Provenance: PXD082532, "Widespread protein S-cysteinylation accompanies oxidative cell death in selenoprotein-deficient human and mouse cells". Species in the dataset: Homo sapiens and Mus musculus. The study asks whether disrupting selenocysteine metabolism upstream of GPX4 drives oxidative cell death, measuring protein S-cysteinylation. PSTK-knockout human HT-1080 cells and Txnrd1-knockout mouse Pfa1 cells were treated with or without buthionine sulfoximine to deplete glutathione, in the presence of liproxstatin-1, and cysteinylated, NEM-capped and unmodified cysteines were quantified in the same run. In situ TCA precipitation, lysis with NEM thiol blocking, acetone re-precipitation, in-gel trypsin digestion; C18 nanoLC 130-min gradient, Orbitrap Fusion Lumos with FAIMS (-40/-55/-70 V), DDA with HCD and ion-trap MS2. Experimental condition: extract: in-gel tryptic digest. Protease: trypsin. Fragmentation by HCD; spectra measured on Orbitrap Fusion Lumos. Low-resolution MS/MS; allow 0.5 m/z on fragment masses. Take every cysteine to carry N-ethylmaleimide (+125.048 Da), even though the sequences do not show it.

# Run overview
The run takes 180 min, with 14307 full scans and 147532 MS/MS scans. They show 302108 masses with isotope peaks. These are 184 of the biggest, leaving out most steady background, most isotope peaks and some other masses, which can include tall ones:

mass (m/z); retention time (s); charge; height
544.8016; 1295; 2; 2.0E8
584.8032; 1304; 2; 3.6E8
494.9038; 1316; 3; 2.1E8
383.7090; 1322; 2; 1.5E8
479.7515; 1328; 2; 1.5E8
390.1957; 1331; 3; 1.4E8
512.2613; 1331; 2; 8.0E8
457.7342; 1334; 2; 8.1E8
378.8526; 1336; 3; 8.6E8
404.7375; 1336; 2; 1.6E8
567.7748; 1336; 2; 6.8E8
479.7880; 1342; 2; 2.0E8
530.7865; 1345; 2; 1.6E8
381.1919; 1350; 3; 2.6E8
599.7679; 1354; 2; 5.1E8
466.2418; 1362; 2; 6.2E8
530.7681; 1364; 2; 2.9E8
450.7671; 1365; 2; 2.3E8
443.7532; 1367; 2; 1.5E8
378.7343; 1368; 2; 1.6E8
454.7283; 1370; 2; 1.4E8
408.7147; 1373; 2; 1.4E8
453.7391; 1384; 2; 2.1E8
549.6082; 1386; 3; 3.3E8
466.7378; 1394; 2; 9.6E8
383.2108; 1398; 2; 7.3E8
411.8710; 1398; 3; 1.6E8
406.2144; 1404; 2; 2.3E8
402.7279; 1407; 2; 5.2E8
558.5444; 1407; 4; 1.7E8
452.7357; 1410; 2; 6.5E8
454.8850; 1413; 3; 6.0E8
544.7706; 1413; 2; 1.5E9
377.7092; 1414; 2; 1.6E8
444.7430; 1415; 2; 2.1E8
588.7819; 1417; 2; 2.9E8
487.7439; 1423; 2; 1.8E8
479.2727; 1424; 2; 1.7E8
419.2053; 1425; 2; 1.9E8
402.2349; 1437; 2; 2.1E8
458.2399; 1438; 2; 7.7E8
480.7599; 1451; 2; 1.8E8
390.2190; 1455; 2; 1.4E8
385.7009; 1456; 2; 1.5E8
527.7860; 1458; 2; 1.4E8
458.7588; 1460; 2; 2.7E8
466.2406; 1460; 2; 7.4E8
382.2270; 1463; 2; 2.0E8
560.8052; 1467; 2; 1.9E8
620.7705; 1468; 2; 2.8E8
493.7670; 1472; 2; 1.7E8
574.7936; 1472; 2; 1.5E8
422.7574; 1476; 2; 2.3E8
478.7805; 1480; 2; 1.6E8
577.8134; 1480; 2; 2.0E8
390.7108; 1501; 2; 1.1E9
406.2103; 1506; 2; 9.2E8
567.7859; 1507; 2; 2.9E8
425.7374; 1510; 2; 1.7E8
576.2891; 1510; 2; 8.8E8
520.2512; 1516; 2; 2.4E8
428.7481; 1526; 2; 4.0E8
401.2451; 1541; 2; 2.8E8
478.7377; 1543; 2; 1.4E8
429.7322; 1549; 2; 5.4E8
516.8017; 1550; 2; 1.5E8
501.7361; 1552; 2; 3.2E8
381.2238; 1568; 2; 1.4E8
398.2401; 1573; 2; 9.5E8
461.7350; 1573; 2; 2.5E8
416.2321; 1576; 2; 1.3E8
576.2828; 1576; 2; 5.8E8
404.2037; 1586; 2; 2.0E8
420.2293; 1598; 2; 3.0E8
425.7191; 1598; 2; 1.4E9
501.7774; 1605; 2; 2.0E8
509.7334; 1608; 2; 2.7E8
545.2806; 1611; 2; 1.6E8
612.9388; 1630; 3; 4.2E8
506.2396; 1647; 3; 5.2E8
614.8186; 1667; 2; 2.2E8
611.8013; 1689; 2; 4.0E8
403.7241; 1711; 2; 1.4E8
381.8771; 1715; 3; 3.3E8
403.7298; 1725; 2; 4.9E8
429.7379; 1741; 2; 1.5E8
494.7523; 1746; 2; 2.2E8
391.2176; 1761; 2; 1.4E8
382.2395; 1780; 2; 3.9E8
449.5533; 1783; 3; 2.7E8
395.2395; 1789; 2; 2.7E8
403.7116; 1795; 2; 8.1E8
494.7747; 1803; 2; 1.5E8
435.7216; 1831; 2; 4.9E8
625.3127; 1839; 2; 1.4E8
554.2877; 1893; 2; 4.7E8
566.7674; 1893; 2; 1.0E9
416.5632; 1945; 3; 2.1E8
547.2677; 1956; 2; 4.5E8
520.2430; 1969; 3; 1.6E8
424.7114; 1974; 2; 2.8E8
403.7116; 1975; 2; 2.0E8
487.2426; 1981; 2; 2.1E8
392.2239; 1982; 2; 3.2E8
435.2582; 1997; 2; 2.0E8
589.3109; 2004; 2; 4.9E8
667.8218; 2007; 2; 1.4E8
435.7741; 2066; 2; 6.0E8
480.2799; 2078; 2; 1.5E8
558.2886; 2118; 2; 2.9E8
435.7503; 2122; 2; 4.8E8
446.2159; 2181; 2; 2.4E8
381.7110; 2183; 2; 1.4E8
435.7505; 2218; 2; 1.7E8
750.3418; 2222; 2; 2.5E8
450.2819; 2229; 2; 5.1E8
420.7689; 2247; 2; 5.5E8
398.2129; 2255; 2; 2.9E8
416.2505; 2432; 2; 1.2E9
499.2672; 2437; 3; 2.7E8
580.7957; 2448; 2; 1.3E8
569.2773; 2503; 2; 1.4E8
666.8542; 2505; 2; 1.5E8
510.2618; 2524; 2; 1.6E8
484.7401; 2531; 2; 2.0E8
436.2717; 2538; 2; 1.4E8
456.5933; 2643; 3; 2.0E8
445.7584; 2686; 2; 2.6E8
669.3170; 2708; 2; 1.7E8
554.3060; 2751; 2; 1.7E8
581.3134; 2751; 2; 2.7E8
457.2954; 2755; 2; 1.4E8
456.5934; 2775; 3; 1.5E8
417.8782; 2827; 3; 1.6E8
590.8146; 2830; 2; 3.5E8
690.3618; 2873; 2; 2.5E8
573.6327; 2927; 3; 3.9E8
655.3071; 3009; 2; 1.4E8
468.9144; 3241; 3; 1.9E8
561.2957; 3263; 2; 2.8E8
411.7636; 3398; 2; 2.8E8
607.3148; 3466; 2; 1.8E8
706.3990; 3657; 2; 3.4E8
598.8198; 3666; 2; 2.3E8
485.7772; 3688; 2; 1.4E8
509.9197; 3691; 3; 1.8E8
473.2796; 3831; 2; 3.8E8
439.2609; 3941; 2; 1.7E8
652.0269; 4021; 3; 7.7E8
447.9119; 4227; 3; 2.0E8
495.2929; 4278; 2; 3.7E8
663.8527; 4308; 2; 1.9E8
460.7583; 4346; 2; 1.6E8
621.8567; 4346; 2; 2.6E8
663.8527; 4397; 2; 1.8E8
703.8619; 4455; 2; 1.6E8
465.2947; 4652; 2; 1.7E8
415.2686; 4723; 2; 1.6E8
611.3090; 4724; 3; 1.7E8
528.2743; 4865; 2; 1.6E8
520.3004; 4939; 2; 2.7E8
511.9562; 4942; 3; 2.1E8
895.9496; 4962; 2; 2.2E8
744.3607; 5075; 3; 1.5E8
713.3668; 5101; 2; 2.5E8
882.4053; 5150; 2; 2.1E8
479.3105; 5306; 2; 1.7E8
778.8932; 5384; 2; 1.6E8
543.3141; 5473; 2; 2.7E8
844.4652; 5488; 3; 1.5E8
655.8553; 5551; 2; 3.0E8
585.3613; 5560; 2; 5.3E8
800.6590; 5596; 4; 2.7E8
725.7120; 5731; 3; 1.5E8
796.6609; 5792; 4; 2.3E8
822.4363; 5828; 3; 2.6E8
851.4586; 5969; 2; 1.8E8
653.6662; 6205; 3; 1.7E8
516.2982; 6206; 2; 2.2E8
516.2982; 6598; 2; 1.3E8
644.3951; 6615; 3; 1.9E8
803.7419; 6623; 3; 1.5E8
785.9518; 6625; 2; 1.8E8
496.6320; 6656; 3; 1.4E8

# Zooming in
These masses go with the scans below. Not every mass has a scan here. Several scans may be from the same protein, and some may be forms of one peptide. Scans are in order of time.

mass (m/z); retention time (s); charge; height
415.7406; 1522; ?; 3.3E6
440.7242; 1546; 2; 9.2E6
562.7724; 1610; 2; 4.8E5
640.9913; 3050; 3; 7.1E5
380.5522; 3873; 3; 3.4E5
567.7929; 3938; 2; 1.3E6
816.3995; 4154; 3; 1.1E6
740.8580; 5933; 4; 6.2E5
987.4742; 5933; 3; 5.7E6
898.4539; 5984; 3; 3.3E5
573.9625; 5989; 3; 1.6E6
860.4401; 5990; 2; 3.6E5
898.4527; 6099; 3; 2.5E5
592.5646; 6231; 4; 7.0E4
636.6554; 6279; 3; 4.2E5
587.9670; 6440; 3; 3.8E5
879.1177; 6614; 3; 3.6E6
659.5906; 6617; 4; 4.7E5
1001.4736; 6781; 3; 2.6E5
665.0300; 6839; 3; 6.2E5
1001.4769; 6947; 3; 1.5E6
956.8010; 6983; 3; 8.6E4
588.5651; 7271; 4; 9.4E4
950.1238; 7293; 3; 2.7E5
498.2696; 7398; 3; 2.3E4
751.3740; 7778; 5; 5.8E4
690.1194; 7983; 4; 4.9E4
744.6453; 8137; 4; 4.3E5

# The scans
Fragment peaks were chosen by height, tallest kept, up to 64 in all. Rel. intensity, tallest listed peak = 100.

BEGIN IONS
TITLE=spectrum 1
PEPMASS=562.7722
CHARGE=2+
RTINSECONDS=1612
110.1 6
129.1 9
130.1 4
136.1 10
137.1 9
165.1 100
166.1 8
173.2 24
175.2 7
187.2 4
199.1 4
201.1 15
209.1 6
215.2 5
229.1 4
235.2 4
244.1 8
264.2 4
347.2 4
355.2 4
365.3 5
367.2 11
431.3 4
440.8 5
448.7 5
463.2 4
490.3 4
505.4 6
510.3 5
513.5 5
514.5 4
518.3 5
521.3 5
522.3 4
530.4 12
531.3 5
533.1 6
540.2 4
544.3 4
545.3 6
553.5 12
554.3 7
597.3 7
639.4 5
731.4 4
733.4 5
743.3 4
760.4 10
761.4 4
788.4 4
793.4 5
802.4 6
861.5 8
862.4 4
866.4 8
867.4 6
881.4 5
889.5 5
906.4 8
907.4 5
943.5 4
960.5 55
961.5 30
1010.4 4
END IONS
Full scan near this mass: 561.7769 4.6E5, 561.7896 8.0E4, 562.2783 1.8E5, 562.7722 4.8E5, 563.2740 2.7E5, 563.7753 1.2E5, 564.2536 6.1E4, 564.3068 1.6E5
Matches: unknown

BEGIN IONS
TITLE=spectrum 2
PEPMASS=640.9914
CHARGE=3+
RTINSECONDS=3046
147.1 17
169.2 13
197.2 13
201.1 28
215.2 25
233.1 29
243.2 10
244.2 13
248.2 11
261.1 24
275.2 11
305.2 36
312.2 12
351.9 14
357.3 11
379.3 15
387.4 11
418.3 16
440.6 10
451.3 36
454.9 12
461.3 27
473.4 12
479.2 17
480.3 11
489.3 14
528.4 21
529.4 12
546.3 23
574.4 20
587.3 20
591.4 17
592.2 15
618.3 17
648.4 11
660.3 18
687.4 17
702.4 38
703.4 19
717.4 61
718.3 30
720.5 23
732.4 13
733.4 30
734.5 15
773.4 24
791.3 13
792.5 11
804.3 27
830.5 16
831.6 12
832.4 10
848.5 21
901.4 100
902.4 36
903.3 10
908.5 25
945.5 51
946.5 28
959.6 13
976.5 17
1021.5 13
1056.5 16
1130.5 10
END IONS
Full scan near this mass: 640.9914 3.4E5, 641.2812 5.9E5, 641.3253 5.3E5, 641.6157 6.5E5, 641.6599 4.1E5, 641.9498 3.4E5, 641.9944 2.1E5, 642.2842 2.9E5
Matches:
  EIVHIQAGQCGNQIGTK 0.99
Protein: Tubulin beta-6 chain (TUBB6, Q9BUF5, Homo sapiens)
Fragment matches: 717.4 [y7] | 945.5 [y8] | 702.4 [b6-H2O] | 451.3 [a4] | 305.2 [y3] | 718.3 [y7 13C] | 946.5 [y8 13C] | 461.3 [b4-H2O] | 215.2 [a2] | 773.4 [b7-H2O] | 546.3 [y5] | 720.5 [b6] | 848.5 [b8] | 528.4 [y5-H2O or y9-H2O++] | 574.4 [b5-H2O] | 660.3 [y6] | 147.1 [y1] | 976.5 [b9] | 479.2 [b4] | 830.5 [b8-H2O] | 1056.5 [y9-NH3] | 418.3 [y4] | 489.3 [b9++] | 473.4 [y8++] | 248.2 [y2] | 243.2 [b2] | 1130.5 [y10]

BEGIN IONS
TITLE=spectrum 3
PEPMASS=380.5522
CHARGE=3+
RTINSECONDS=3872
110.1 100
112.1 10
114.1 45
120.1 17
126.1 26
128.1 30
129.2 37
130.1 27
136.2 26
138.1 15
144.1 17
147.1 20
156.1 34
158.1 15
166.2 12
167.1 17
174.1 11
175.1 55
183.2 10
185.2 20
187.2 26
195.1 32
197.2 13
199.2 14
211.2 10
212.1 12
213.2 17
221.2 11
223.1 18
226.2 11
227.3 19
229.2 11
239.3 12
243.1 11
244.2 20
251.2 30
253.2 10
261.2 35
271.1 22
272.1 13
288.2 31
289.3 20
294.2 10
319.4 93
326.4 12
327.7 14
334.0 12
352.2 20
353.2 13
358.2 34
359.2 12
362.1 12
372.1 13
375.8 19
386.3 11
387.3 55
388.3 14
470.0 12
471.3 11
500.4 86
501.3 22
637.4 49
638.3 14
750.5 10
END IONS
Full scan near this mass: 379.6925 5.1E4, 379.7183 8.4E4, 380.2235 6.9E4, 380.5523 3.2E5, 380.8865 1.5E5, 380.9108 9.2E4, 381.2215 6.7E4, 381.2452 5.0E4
Matches:
  LLQAPDVDLR 0.50
Protein: VPS10 domain-containing receptor SorCS3 (SORCS3, Q9UPU3, Homo sapiens), if the peptide is right
Fragment matches: 175.1 [y1] | 288.2 [y2] | 227.3 [b2] | 158.1 [y1-NH3] | 199.2 [a2] | 386.3 [y3-NH3]

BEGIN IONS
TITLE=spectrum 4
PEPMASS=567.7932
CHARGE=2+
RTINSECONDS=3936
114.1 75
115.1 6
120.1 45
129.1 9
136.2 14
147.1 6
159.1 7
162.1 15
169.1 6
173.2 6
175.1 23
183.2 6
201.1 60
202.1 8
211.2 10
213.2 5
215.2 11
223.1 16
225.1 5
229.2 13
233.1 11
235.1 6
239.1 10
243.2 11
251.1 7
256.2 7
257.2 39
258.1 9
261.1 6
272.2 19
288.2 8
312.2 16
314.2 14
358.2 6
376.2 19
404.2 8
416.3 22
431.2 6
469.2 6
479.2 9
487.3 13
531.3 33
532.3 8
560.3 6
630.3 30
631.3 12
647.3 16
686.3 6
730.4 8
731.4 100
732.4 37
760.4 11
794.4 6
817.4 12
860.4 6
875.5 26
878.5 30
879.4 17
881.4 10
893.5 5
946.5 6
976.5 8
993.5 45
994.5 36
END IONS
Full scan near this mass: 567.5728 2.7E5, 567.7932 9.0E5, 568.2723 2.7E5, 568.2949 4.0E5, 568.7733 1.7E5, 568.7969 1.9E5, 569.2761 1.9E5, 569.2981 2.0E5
Matches:
  AGKFKDDPEK 0.80
Protein: E3 ubiquitin-protein ligase Praja-1 (Pja1, O55176, Mus musculus), if the peptide is right
Fragment matches: 731.4 [y6] | 120.1 [immonium F] | 257.2 [b3] | 732.4 [y6 13C] | 630.3 [b6-NH3] | 878.5 [y7] | 376.2 [a4] | 879.4 [y7 13C] | 647.3 [b6] | 229.2 [a3] | 631.3 [b6-NH3 13C] | 239.1 [b3-H2O] | 129.1 [b2] | 404.2 [b4] | 147.1 [y1] | 860.4 [y7-H2O]

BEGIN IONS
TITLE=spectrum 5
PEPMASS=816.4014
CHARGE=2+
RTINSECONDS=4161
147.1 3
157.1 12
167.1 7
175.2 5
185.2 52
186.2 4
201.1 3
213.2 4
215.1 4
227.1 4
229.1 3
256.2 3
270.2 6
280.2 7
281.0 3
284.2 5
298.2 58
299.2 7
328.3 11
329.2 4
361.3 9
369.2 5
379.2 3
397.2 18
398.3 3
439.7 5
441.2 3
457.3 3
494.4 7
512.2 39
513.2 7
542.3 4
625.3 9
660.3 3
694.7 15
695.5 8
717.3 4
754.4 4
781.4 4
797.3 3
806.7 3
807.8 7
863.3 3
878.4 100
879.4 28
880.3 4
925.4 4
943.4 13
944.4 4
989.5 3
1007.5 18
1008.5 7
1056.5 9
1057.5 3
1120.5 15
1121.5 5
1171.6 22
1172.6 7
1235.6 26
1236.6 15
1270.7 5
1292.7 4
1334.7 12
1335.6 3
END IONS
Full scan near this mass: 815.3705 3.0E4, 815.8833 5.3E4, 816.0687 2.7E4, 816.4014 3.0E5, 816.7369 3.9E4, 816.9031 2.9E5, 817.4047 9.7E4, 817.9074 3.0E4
Matches:
  [Acetyl]-AALVDLEPGTM[Oxidation]DSVR 0.85
Protein: Tubulin beta-6 chain (TUBB6, Q9BUF5, Homo sapiens)
Fragment matches: 878.4 [y8] | 298.2 [b3] | 185.2 [b2] | 512.2 [b5] | 879.4 [y8 13C] | 1235.6 [y11] | 1007.5 [y9] | 397.2 [b4] | 1236.6 [y11 13C] | 1120.5 [y10] | 157.1 [a2 or y1-H2O] | 1334.7 [y12] | 361.3 [y3] | 625.3 [b6] | 1008.5 [y9 13C] | 513.2 [b5 13C] | 167.1 [b2-H2O] | 280.2 [b3-H2O] | 270.2 [a3] | 1121.5 [y10 13C] | 175.2 [y1] | 369.2 [a4] | 781.4 [y7] | 754.4 [b7] | 1335.6 [y12 13C] | 989.5 [y9-H2O] | 256.2 [y2-H2O] | 398.3 [b4 13C] | 379.2 [b4-H2O]

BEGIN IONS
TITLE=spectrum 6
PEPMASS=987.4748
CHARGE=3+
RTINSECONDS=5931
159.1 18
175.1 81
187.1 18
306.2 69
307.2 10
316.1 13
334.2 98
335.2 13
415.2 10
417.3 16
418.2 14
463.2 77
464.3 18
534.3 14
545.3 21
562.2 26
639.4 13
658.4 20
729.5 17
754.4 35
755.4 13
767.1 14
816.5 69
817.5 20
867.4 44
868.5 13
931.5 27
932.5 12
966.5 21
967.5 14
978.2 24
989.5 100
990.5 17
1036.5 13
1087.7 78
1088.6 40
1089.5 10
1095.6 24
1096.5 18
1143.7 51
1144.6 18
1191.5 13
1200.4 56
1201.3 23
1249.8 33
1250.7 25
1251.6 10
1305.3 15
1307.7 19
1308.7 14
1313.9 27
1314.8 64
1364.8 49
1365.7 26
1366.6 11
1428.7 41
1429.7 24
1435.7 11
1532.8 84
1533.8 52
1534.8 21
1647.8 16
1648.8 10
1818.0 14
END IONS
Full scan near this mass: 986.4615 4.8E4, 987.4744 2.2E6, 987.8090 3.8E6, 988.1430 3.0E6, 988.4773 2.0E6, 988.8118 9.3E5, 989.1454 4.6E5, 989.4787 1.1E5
Matches:
  FWEVISDEHGIDPAGGYVGDSALQLER 0.99
Protein: Tubulin beta-6 chain (TUBB6, Q9BUF5, Homo sapiens)
Fragment matches: 334.2 [b2] | 1532.8 [y15] | 175.1 [y1] | 1087.7 [y10] | 463.2 [b3] | 306.2 [a2] | 816.5 [y7] | 1200.4 [y23++] | 1533.8 [y15 13C] | 1143.7 [y22++] | 1364.8 [y13] | 1428.7 [b12] | 1088.6 [y10 13C] | 754.4 [b13-H2O++] | 1249.8 [y24++] | 931.5 [y8] | 1365.7 [y13 13C] | 562.2 [b4] | 1250.7 [y11] | 978.2 [y19++ or b18-H2O++] | 1429.7 [b12 13C] | 545.3 [y4] | 658.4 [y5] | 817.5 [y7 13C] | 1307.7 [y12] | 464.3 [b3 13C] | 159.1 [immonium W] | 729.5 [y6] | 1647.8 [y16] | 417.3 [y3] | 1305.3 [y25-H2O++] | 767.1 [y15++] | 534.3 [a4] | 1818.0 [y18] | 1308.7 [y12 13C] | 316.1 [b2-H2O] | 932.5 [y8 13C] | 1435.7 [y14] | 1648.8 [y16 13C] | 1251.6 [y11 13C]

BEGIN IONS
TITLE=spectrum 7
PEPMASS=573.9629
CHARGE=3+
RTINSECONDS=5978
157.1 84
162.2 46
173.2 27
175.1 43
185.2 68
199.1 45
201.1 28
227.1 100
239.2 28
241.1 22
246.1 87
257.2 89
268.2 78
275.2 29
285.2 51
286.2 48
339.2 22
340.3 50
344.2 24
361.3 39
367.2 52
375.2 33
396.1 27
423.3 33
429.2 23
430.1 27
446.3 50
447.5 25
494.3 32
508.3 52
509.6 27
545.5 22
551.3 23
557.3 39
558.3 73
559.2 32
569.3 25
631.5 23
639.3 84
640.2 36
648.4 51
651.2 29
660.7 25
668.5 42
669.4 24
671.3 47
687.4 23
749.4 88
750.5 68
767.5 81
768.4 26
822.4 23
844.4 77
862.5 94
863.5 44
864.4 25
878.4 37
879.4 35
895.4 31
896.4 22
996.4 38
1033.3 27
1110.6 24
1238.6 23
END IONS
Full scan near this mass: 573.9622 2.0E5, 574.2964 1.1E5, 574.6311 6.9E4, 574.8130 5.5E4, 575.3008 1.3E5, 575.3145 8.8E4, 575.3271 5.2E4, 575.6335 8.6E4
Matches:
  ALTVPELTQQMFDAR 0.99
Protein: Tubulin beta-6 chain (TUBB6, Q9BUF5, Homo sapiens)
Fragment matches: 246.1 [y2] | 157.1 [a2 or y1-H2O] | 639.3 [y5] | 767.5 [y6] | 268.2 [b3-H2O] | 185.2 [b2] | 508.3 [y4] | 175.1 [y1] | 668.5 [y11++] | 361.3 [y3] | 996.4 [y8] | 640.2 [y5 13C] | 895.4 [y7] | 344.2 [y3-NH3] | 1238.6 [y10] | 896.4 [y7 13C]

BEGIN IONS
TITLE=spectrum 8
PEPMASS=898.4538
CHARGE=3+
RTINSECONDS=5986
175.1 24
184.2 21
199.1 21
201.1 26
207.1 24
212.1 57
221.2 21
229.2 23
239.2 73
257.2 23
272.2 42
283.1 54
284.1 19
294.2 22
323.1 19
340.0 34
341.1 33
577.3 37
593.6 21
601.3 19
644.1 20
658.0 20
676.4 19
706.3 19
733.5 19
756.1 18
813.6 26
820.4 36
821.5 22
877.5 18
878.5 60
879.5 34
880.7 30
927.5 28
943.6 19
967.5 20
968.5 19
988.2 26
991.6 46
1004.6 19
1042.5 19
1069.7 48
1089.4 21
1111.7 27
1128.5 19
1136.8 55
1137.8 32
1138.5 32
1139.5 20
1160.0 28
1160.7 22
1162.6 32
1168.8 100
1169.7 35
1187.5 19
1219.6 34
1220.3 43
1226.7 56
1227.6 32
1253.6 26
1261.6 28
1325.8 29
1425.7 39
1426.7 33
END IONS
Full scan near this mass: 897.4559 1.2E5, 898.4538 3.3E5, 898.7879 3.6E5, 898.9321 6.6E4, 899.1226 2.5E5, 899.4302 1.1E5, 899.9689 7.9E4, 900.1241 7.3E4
Matches:
  [Acetyl]-LTTPTYGDLNHLVSATM[Oxidation]SGVTTSLR 0.85
Protein: Tubulin beta-6 chain (TUBB6, Q9BUF5, Homo sapiens)
Fragment matches: 1168.8 [y22++] | 1226.7 [y12] | 1069.7 [y20++] | 577.3 [y5] | 820.4 [y8] | 1219.6 [y23++] | 1227.6 [y12 13C] | 1325.8 [y13] | 813.6 [b15++] | 988.2 [y19++] | 175.1 [y1] | 257.2 [b2] | 229.2 [a2] | 821.5 [y8 13C] | 967.5 [y9] | 1004.6 [b9] | 676.4 [y6] | 733.5 [y7]

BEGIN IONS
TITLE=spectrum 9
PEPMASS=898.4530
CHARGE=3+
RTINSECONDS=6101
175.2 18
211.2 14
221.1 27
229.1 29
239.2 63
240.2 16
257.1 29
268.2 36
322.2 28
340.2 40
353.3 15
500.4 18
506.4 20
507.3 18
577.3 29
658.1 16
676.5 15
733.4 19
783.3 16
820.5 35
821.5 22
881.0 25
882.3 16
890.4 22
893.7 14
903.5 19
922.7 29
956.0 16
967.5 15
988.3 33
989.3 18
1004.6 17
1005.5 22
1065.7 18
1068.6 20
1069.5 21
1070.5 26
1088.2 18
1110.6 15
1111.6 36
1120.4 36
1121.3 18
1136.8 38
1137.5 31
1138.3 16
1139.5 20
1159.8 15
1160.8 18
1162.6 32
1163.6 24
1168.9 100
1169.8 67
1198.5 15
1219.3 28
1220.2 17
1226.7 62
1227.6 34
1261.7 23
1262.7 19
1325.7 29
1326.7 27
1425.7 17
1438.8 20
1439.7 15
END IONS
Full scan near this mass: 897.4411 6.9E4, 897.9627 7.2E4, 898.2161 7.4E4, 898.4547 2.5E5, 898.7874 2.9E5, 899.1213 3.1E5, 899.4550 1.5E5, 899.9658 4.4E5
The same precursor as scan 8, but 2 min later. The peaks in common include that scan's y8, y9, y12, y13, y19++, y20++, y22++ and y23++.
Matches:
  [Acetyl]-LTTPTYGDLNHLVSATM[Oxidation]SGVTTSLR 0.90
Protein: Tubulin beta-6 chain (TUBB6, Q9BUF5, Homo sapiens)
Fragment matches: 1168.9 [y22++] | 1226.7 [y12] | 340.2 [b3-H2O] | 1120.4 [y21++] | 820.5 [y8] | 1227.6 [y12 13C] | 988.3 [y19++] | 229.1 [a2] | 257.1 [b2] | 1325.7 [y13] | 577.3 [y5] | 1219.3 [y23++] | 1326.7 [y13 13C] | 821.5 [y8 13C] | 1069.5 [y20++] | 1139.5 [y11] | 1438.8 [y14] | 1068.6 [y10] | 733.4 [y7] | 175.2 [y1] | 1004.6 [b9] | 1439.7 [y14 13C] | 967.5 [y9] | 676.5 [y6] | 1159.8 [y22-H2O++ or b22++]

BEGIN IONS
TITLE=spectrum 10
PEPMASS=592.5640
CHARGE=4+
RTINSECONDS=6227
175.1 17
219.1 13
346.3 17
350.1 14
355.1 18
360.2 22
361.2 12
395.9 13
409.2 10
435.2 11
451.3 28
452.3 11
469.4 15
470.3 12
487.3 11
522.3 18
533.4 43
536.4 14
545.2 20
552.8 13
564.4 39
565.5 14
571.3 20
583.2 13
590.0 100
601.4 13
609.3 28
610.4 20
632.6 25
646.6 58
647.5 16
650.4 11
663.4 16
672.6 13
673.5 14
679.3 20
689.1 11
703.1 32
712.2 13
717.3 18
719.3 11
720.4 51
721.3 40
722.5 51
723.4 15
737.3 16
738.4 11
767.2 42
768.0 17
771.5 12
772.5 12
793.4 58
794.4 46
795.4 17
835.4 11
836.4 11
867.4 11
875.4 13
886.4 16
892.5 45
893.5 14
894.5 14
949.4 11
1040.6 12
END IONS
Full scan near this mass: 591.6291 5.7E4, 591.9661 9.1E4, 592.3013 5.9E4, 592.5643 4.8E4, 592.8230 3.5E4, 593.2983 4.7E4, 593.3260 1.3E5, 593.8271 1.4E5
Matches:
  HGDDLRQDQLILQIISLM[Oxidation]DK 0.99
Protein: Phosphatidylinositol 3-kinase catalytic subunit type 3 (PIK3C3, Q8NEB9, Homo sapiens)
Fragment matches: 590.0 [b10++] | 646.6 [b11++] | 722.5 [y6] | 533.4 [b9++] | 767.2 [b13++] | 703.1 [b12++] | 609.3 [y5] | 522.3 [y4] | 723.4 [y6 13C] | 835.4 [y7] | 409.2 [y3]

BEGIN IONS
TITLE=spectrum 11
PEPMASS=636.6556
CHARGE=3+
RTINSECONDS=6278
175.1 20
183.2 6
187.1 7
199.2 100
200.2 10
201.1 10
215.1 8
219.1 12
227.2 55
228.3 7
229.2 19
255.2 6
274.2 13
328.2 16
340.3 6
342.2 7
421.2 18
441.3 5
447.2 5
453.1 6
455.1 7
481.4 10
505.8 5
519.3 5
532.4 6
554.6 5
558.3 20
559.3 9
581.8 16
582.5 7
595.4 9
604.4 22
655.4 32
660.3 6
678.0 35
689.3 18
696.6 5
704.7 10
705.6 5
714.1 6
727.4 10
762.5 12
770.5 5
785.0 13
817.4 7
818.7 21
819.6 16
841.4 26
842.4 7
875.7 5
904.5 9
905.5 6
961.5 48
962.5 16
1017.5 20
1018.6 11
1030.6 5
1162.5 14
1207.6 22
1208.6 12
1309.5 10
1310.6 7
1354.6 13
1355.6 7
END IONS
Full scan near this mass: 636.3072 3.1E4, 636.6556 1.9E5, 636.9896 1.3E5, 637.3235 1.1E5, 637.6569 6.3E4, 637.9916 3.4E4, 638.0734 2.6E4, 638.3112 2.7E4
Matches:
  VVPSDTYQAQAM[Oxidation]VDIVR 0.99
Protein: Metabotropic glutamate receptor 4 (GRM4, Q14833, Homo sapiens)
Fragment matches: 199.2 [b2] | 961.5 [b9] | 655.4 [y11++] | 175.1 [y1] | 962.5 [b9 13C] | 274.2 [y2] | 762.5 [b7] | 481.4 [b9++]

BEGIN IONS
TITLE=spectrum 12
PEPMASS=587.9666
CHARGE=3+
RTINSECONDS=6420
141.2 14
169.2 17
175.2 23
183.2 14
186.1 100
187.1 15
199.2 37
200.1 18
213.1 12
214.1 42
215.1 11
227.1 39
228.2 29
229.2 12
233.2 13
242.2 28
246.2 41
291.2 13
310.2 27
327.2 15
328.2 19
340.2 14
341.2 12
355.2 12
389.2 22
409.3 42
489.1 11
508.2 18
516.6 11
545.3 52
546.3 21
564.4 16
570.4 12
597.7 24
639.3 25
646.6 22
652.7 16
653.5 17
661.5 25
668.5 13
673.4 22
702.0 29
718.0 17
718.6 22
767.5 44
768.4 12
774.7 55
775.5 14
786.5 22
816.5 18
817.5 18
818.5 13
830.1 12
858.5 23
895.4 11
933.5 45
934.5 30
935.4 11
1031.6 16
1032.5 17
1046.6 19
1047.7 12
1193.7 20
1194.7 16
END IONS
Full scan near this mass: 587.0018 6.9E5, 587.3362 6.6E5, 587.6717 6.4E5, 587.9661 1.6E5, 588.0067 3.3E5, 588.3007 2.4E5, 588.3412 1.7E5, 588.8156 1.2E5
Relative to scan 7, the neutral mass is about 42.01 Da heavier. Recurring here: that scan's y1, y2, y4, y5, y6, y7 and y11++. Shifted by that mass: scan 7's b2 to 227.1.
Matches:
  [Acetyl]-ALTVPELTQQMFDAR 0.90
Protein: Tubulin beta-6 chain (TUBB6, Q9BUF5, Homo sapiens)
Fragment matches: 767.5 [y6] | 409.3 [b4-H2O] | 214.1 [b4++] | 246.2 [y2] | 227.1 [b2] | 199.2 [a2] | 310.2 [b3-H2O] | 639.3 [y5] | 175.2 [y1] | 328.2 [b3] | 508.2 [y4] | 718.0 [y12++] | 653.5 [b6] | 668.5 [y11++] | 895.4 [y7]

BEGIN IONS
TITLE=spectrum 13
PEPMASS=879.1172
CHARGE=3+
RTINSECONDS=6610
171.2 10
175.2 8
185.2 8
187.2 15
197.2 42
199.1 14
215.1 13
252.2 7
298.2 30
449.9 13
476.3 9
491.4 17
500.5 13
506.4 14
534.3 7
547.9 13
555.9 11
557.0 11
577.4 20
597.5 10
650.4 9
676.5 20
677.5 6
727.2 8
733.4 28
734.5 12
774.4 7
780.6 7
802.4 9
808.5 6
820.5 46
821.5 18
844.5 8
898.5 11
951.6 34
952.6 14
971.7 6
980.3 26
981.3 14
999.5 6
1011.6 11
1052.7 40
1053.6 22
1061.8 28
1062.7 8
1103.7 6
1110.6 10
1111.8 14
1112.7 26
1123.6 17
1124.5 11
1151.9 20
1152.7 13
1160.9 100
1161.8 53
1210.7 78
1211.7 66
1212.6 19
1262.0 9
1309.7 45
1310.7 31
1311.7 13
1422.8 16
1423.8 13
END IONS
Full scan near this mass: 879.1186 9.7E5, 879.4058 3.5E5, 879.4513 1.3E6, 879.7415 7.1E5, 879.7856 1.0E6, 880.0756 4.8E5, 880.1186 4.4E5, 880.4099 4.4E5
Relative to scan 9, this peptide measures about 58.01 Da lighter. Recurring here: that scan's y1, y5, y6, y7 and y8.
Matches:
  LTTPTYGDLNHLVSATMSGVTTSLR 0.99
Protein: Tubulin beta-6 chain (TUBB6, Q9BUF5, Homo sapiens)
Fragment matches: 1160.9 [y22++] | 1210.7 [y12] | 1211.7 [y12 13C] | 820.5 [y8] | 1309.7 [y13] | 197.2 [b2-H2O] | 1052.7 [y10] | 951.6 [y9] | 1310.7 [y13 13C] | 298.2 [b3-H2O] | 1061.8 [y20++] | 733.4 [y7] | 980.3 [y19++] | 1053.6 [y10 13C] | 676.5 [y6] | 577.4 [y5] | 821.5 [y8 13C] | 1123.6 [y11] | 1422.8 [y14] | 187.2 [a2] | 952.6 [y9 13C] | 215.1 [b2] | 1423.8 [y14 13C] | 1124.5 [y11 13C] | 1262.0 [y24++] | 476.3 [y4] | 175.2 [y1] | 774.4 [y22+++] | 780.6 [y15++]

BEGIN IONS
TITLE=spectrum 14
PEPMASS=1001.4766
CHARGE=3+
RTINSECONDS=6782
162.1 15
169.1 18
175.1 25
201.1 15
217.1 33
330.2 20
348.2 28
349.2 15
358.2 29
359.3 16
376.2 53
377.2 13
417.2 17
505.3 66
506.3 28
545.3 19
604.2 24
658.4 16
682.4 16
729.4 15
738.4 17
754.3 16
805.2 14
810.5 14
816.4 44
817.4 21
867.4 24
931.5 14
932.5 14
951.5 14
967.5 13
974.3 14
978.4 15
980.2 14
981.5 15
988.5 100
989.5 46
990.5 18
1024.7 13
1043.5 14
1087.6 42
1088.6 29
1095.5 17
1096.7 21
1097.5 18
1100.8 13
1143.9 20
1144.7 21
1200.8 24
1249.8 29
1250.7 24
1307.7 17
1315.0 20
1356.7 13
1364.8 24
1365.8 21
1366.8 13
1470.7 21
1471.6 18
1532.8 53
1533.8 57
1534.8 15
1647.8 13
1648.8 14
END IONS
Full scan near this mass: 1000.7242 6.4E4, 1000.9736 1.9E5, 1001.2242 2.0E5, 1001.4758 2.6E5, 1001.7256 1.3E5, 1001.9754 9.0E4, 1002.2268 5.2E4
Relative to scan 6, the neutral mass is about 42.01 Da heavier. The peaks in common include scan 6's y10, y11, y12, y13, y15, y16, y22++ and y24++. Shifted by that mass: scan 6's b2 to 376.2, b3 to 505.3, b4 to 604.2, b12 to 1470.7.
Matches:
  [Acetyl]-FWEVISDEHGIDPAGGYVGDSALQLER 0.85
Protein: Tubulin beta-6 chain (TUBB6, Q9BUF5, Homo sapiens)
Fragment matches: 988.5 [y9] | 505.3 [b3] | 1533.8 [y15 13C] | 1532.8 [y15] | 376.2 [b2] | 989.5 [y9 13C] | 816.4 [y7] | 1087.6 [y10] | 1088.6 [y10 13C] | 358.2 [b2-H2O] | 1249.8 [y24++] | 348.2 [a2] | 506.3 [b3 13C] | 175.1 [y1] | 1364.8 [y13] | 1250.7 [y11] | 604.2 [b4] | 817.4 [y7 13C] | 1470.7 [b12] | 1365.8 [y13 13C] | 1143.9 [y22++] | 545.3 [y4] | 1471.6 [b12 13C] | 417.2 [y3] | 1307.7 [y12] | 658.4 [y5] | 162.1 [a1] | 729.4 [y6] | 978.4 [y19++] | 931.5 [y8] | 1648.8 [y16 13C] | 377.2 [b2 13C] | 1647.8 [y16]

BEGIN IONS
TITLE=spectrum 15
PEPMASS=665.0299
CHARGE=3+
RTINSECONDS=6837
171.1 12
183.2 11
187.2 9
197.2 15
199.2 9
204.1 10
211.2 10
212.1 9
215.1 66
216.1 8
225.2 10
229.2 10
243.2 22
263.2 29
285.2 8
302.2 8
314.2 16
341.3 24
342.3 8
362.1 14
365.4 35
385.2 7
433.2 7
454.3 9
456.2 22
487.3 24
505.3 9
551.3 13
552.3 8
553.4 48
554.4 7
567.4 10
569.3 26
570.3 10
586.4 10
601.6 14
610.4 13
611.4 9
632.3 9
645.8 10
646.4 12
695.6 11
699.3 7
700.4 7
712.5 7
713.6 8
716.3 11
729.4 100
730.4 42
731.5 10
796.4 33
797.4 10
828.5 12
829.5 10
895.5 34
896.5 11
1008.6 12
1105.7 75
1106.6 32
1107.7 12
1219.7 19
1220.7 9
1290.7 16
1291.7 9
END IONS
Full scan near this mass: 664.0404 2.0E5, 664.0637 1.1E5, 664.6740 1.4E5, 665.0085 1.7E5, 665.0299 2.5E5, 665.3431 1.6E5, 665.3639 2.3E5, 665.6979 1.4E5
Matches:
  ELFDVVANPLVNDLIHGK 0.98
Protein: Kinesin-like protein KIF23 (KIF23, Q02241, Homo sapiens)
Fragment matches: 1105.7 [y10] | 215.1 [a2] | 553.4 [y10++] | 895.5 [y8] | 796.4 [y7] | 1106.6 [y10 13C] | 487.3 [b4-H2O] | 341.3 [y3] | 243.2 [b2] | 1219.7 [y11] | 1290.7 [y12] | 362.1 [a3] | 610.4 [y11++] | 1008.6 [y9] | 171.1 [y3++] | 896.5 [y8 13C] | 695.6 [y13++] | 204.1 [y2] | 567.4 [y5] | 797.4 [y7 13C] | 645.8 [y12++] | 586.4 [b5-H2O] | 225.2 [b2-H2O] | 505.3 [b4] | 454.3 [y4] | 1220.7 [y11 13C] | 1291.7 [y12 13C] | 187.2 [y2-NH3]

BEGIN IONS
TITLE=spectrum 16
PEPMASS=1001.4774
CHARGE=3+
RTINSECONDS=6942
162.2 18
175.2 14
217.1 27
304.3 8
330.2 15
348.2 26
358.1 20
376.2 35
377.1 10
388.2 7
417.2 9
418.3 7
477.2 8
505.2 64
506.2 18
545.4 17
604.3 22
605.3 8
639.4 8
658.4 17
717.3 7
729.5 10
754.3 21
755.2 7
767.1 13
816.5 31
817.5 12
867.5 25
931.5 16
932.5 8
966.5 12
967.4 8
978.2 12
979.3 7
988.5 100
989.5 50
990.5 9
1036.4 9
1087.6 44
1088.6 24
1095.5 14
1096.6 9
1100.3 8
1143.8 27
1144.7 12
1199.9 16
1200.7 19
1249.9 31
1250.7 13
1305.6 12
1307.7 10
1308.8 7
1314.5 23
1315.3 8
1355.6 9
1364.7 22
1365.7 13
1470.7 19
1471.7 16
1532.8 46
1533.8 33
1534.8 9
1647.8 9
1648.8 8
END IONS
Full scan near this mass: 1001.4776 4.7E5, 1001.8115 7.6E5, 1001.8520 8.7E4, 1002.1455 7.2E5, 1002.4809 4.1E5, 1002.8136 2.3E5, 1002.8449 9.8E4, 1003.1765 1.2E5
The same precursor as scan 14, but 3 min later. The peaks in common include that scan's y11, y12, y13, y15, y16, y19++, y22++ and y24++.
Matches:
  [Acetyl]-FWEVISDEHGIDPAGGYVGDSALQLER 0.85
Protein: Tubulin beta-6 chain (TUBB6, Q9BUF5, Homo sapiens)
Fragment matches: 988.5 [y9] | 505.2 [b3] | 989.5 [y9 13C] | 1532.8 [y15] | 1087.6 [y10] | 376.2 [b2] | 1533.8 [y15 13C] | 816.5 [y7] | 1249.9 [y24++] | 1143.8 [y22++] | 348.2 [a2] | 1088.6 [y10 13C] | 1314.5 [y25++] | 1364.7 [y13] | 604.3 [b4] | 358.1 [b2-H2O] | 1470.7 [b12] | 162.2 [a1] | 506.2 [b3 13C] | 658.4 [y5] | 545.4 [y4] | 931.5 [y8] | 1471.7 [b12 13C] | 1199.9 [y23++] | 175.2 [y1] | 767.1 [y15++] | 1250.7 [y11] | 1365.7 [y13 13C] | 817.5 [y7 13C] | 978.2 [y19++] | 729.5 [y6] | 377.1 [b2 13C] | 1307.7 [y12] | 1355.6 [b11] | 1647.8 [y16] | 417.2 [y3] | 1036.4 [b19++] | 1100.3 [y21++] | 932.5 [y8 13C] | 605.3 [b4 13C] | 1648.8 [y16 13C] | 304.3 [y2] | 477.2 [a3] | 1308.8 [y12 13C] | 717.3 [b5]

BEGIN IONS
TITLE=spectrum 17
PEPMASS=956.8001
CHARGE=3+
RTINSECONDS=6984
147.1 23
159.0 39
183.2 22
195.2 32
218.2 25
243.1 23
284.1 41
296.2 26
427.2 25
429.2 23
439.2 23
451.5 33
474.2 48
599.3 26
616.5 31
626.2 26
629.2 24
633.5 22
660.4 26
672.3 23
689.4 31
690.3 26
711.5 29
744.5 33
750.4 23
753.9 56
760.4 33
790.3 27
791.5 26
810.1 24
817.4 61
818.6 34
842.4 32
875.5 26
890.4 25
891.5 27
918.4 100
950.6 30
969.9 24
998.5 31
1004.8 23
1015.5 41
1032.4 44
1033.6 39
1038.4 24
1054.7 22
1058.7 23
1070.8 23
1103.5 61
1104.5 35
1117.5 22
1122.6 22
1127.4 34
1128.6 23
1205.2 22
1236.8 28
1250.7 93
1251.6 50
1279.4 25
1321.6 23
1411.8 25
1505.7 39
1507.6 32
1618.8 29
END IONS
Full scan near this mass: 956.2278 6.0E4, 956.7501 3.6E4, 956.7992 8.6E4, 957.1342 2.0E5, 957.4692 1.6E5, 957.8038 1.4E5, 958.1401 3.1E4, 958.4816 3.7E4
Matches:
  [Acetyl]-SGPFGQLFRPDNFIFGQTGAGNNWAK 0.55
Protein: Tubulin beta-6 chain (TUBB6, Q9BUF5, Homo sapiens), if the peptide is right
Fragment matches: 918.4 [y9] | 1250.7 [y12] | 817.4 [y8] | 1103.5 [y11] | 1251.6 [y12 13C] | 1032.4 [b9] | 284.1 [b3] | 1015.5 [b9-NH3] | 1505.7 [b13] | 159.0 [immonium W] | 1104.5 [y11 13C] | 1127.4 [y20++] | 744.5 [b13-H2O++] | 760.4 [y7] | 689.4 [y6] | 1618.8 [b14] | 599.3 [b6-NH3] | 218.2 [y2] | 810.1 [b14++] | 147.1 [y1] | 1070.8 [y19++] | 672.3 [y6-NH3]

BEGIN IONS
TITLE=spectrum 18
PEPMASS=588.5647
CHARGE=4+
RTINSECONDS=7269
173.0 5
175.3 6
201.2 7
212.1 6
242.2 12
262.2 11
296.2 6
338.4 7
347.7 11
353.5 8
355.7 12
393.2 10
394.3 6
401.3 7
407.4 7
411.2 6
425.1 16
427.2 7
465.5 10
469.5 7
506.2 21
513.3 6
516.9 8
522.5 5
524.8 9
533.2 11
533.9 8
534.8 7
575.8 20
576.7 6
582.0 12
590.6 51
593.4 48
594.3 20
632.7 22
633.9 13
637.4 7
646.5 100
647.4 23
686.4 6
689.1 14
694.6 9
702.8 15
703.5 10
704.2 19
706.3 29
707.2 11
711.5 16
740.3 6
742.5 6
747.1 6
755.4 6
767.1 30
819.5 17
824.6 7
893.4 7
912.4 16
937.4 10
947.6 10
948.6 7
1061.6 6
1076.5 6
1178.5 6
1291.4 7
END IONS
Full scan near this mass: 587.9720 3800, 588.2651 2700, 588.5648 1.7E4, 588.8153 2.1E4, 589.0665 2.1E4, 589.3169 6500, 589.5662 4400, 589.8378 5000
Compared with scan 10, the neutral mass is about 16.00 Da lighter. The peaks in common include scan 10's b9++, b11++, b12++ and b13++. Moved by the same mass: scan 10's y3 to 393.2, y4 to 506.2, y5 to 593.4, y6 to 706.3, y7 to 819.5.
Matches:
  HGDDLRQDQLILQIISLMDK 0.99
Protein: Phosphatidylinositol 3-kinase catalytic subunit type 3 (PIK3C3, Q8NEB9, Homo sapiens)
Fragment matches: 646.5 [b11++] | 593.4 [y5] | 767.1 [b13++] | 706.3 [y6] | 506.2 [y4] | 594.3 [y5 13C] | 819.5 [y7] | 425.1 [b4] | 702.8 [b12++] | 707.2 [y6 13C] | 262.2 [y2] | 533.2 [b9++] | 347.7 [b6++] | 393.2 [y3] | 947.6 [y8] | 937.4 [b8] | 948.6 [y8 13C] | 1291.4 [b11] | 1178.5 [b10]

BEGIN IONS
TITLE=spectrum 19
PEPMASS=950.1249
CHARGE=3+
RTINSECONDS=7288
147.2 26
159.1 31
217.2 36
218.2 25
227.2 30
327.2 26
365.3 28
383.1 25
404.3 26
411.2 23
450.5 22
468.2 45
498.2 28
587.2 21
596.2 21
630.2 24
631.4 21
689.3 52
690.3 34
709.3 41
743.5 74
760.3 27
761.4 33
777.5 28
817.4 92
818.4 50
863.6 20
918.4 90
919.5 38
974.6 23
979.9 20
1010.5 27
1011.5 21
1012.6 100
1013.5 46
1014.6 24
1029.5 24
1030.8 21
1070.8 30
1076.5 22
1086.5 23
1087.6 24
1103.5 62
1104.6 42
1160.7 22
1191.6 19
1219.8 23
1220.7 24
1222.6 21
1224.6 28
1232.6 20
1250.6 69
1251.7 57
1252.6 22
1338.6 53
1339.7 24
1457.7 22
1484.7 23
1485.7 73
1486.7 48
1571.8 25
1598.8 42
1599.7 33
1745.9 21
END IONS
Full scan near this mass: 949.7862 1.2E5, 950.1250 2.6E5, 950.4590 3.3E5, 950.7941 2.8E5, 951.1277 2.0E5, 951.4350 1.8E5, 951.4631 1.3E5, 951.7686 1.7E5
Matches: unidentified

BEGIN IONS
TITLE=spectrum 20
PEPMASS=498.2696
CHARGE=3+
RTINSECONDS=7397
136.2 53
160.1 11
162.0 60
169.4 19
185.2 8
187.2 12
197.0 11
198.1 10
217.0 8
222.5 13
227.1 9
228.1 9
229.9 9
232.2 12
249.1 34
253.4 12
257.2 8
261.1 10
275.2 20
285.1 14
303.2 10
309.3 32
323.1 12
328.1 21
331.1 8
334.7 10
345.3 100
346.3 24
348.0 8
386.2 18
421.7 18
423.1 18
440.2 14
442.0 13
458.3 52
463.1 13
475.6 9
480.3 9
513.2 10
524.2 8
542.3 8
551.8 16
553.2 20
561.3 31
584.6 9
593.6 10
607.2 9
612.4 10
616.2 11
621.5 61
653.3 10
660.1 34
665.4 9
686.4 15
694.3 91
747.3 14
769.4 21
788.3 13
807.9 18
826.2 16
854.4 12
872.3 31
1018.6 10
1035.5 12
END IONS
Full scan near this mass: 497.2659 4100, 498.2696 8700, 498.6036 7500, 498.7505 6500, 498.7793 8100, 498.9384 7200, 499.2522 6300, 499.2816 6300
Matches:
  [Acetyl]-LFHIDFGYILGR 0.85
Protein: Phosphatidylinositol 3-kinase catalytic subunit type 3 (PIK3C3, Q8NEB9, Homo sapiens)
Fragment matches: 345.3 [y3] | 621.5 [y5] | 136.2 [immonium Y] | 458.3 [y4] | 660.1 [b11++] | 872.3 [b7] | 553.2 [b4] | 275.2 [a2] | 440.2 [b3] | 285.1 [b2-H2O] | 232.2 [y2] | 1035.5 [b8] | 334.7 [b5++] | 303.2 [b2]

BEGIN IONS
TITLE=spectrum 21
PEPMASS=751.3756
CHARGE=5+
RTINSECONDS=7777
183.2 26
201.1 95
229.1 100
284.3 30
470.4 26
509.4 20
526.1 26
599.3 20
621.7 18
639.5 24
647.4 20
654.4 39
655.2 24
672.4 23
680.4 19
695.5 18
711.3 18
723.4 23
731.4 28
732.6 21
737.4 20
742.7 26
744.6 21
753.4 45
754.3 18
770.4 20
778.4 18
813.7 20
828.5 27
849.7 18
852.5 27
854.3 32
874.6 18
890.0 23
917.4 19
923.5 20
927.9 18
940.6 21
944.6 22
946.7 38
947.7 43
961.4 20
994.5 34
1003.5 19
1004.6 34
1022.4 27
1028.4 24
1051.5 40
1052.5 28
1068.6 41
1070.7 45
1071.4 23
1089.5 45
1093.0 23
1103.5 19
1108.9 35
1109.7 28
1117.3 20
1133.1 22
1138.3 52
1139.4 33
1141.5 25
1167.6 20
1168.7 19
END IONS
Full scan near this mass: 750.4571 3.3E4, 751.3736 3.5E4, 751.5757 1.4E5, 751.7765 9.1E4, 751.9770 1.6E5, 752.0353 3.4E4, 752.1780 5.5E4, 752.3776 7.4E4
Matches:
  LDLSDEEAVHYM[Oxidation]QSLIDESVHALFAAVVEQIHK 0.99
Protein: Phosphatidylinositol 3-kinase catalytic subunit type 3 (PIK3C3, Q8NEB9, Homo sapiens)
Fragment matches: 229.1 [b2] | 201.1 [a2] | 1138.3 [y30+++] | 1070.7 [y28+++] | 753.4 [y6] | 654.4 [y5] | 946.7 [y17++] | 1108.9 [y29+++] | 994.5 [y9] | 284.3 [y2] | 852.5 [y7] | 1141.5 [y10] | 923.5 [y8] | 1167.6 [y21++] | 1003.5 [y18++] | 874.6 [b15++] | 754.3 [y6 13C]

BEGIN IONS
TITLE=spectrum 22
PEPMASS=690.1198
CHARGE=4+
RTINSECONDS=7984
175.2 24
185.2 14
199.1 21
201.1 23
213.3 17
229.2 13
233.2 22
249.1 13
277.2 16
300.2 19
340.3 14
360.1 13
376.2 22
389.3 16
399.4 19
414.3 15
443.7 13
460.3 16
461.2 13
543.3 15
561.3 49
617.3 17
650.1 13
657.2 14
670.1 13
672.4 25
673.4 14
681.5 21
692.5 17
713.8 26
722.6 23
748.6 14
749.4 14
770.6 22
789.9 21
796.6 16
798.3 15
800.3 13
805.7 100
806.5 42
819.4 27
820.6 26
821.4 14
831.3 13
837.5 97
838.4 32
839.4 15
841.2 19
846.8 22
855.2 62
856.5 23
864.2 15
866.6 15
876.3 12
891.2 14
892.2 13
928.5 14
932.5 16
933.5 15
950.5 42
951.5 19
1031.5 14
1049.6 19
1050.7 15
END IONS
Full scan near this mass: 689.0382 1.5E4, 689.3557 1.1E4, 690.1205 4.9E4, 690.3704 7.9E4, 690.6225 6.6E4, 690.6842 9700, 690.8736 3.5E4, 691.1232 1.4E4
Matches:
  NQPRGPVGNEPLVTDVVLQSFPPLPS 0.40
Protein: Kinesin-like protein KIF23 (KIF23, Q02241, Homo sapiens), if the peptide is right
Fragment matches: 837.5 [b16++] | 1049.6 [b10] | 277.2 [b5++] | 1050.7 [b10 13C] | 340.3 [b3] | 657.2 [y6] | 1031.5 [b10-H2O]

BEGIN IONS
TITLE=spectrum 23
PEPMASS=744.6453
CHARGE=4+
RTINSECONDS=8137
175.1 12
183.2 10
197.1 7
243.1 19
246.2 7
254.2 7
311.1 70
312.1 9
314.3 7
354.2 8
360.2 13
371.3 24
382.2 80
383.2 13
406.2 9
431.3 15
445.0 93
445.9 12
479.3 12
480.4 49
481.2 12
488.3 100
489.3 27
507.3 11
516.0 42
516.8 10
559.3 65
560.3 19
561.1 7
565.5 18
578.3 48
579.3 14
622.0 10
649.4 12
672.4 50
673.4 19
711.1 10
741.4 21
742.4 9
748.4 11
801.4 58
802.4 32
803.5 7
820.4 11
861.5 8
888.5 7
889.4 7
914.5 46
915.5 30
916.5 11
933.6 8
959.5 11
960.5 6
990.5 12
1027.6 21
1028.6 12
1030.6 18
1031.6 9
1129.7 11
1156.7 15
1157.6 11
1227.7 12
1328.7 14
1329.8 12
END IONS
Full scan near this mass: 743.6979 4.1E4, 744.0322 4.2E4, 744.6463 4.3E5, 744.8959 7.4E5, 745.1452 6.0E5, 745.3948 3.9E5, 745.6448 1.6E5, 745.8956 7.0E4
Matches:
  [Delta:H(2)C(2)]-VGAGAPVYM[Oxidation]AAVLEYLTAEILELAGNAAR 0.85
Protein: Histone H2A type 2-A (H2AC18, Q6FI13, Homo sapiens) (or a close relative)
Fragment matches: 488.3 [y5] | 445.0 [b9++] | 382.2 [b5] | 311.1 [b4] | 559.3 [y6] | 801.4 [y8] | 672.4 [y7] | 480.4 [b10++] | 578.3 [b7] | 914.5 [y9] | 516.0 [b11++] | 802.4 [y8 13C] | 915.5 [y9 13C] | 489.3 [y5 13C] | 1027.6 [y10] | 741.4 [b8] | 673.4 [y7 13C] | 560.3 [y6 13C] | 1030.6 [b11] | 431.3 [y4] | 1156.7 [y11] | 579.3 [b7 13C] | 1328.7 [y13] | 383.2 [b5 13C] | 479.3 [b6] | 175.1 [y1] | 1227.7 [y12] | 1329.8 [y13 13C] | 1028.6 [y10 13C] | 959.5 [b10] | 1157.6 [y11 13C] | 1129.7 [b12] | 183.2 [b2] | 622.0 [b13++] | 742.4 [b8 13C] | 354.2 [a5] | 246.2 [y2] | 888.5 [b9] | 254.2 [b3] | 960.5 [b10 13C]

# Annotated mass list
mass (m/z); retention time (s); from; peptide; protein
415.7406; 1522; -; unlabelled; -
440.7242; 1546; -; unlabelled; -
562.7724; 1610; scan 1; unlabelled; -
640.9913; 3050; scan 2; EIVHIQAGQCGNQIGTK; TUBB6
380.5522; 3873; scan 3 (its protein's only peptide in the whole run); LLQAPDVDLR (only a guess); SORCS3, if the peptide is right (rests on one peptide)
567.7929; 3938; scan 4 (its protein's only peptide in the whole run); AGKFKDDPEK (uncertain); Pja1, if the peptide is right (rests on one peptide)
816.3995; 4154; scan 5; [Acetyl]-AALVDLEPGTM[Oxidation]DSVR; TUBB6
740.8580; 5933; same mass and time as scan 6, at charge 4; FWEVISDEHGIDPAGGYVGDSALQLER; TUBB6
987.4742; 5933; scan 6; FWEVISDEHGIDPAGGYVGDSALQLER; TUBB6
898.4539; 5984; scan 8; [Acetyl]-LTTPTYGDLNHLVSATM[Oxidation]SGVTTSLR; TUBB6
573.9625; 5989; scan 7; ALTVPELTQQMFDAR; TUBB6
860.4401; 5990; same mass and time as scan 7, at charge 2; ALTVPELTQQMFDAR; TUBB6
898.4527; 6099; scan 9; [Acetyl]-LTTPTYGDLNHLVSATM[Oxidation]SGVTTSLR; TUBB6
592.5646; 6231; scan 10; HGDDLRQDQLILQIISLM[Oxidation]DK; PIK3C3
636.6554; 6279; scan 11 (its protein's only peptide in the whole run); VVPSDTYQAQAM[Oxidation]VDIVR; GRM4 (rests on one peptide)
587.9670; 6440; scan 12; [Acetyl]-ALTVPELTQQMFDAR; TUBB6
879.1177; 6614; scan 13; LTTPTYGDLNHLVSATMSGVTTSLR; TUBB6
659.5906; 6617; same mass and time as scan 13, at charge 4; LTTPTYGDLNHLVSATMSGVTTSLR; TUBB6
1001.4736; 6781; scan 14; [Acetyl]-FWEVISDEHGIDPAGGYVGDSALQLER; TUBB6
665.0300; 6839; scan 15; ELFDVVANPLVNDLIHGK; KIF23
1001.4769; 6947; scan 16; [Acetyl]-FWEVISDEHGIDPAGGYVGDSALQLER; TUBB6
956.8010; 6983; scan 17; [Acetyl]-SGPFGQLFRPDNFIFGQTGAGNNWAK (uncertain); TUBB6, if the peptide is right
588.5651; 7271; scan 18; HGDDLRQDQLILQIISLMDK; PIK3C3
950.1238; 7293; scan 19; unlabelled; -
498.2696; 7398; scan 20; [Acetyl]-LFHIDFGYILGR; PIK3C3
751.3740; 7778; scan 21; LDLSDEEAVHYM[Oxidation]QSLIDESVHALFAAVVEQIHK; PIK3C3
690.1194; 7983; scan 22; NQPRGPVGNEPLVTDVVLQSFPPLPS (only a guess); KIF23, if the peptide is right
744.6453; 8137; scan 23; [Delta:H(2)C(2)]-VGAGAPVYM[Oxidation]AAVLEYLTAEILELAGNAAR; H2AC18 (or a close relative)

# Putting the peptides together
- Scans 2, 5, 6, 7, 8, 9, 12, 13, 14 and 16: 5 peptides of Tubulin beta-6 chain (TUBB6, Q9BUF5, Homo sapiens). These scans cover residues 3-46, 63-77, 217-241 and 283-297 of its 446 residues. Scan 17 may belong here too.
- Scans 10, 18, 20 and 21: 3 peptides of Phosphatidylinositol 3-kinase catalytic subunit type 3 (PIK3C3, Q8NEB9, Homo sapiens). These scans cover residues 637-656, 757-768 and 848-880 of its 887 residues.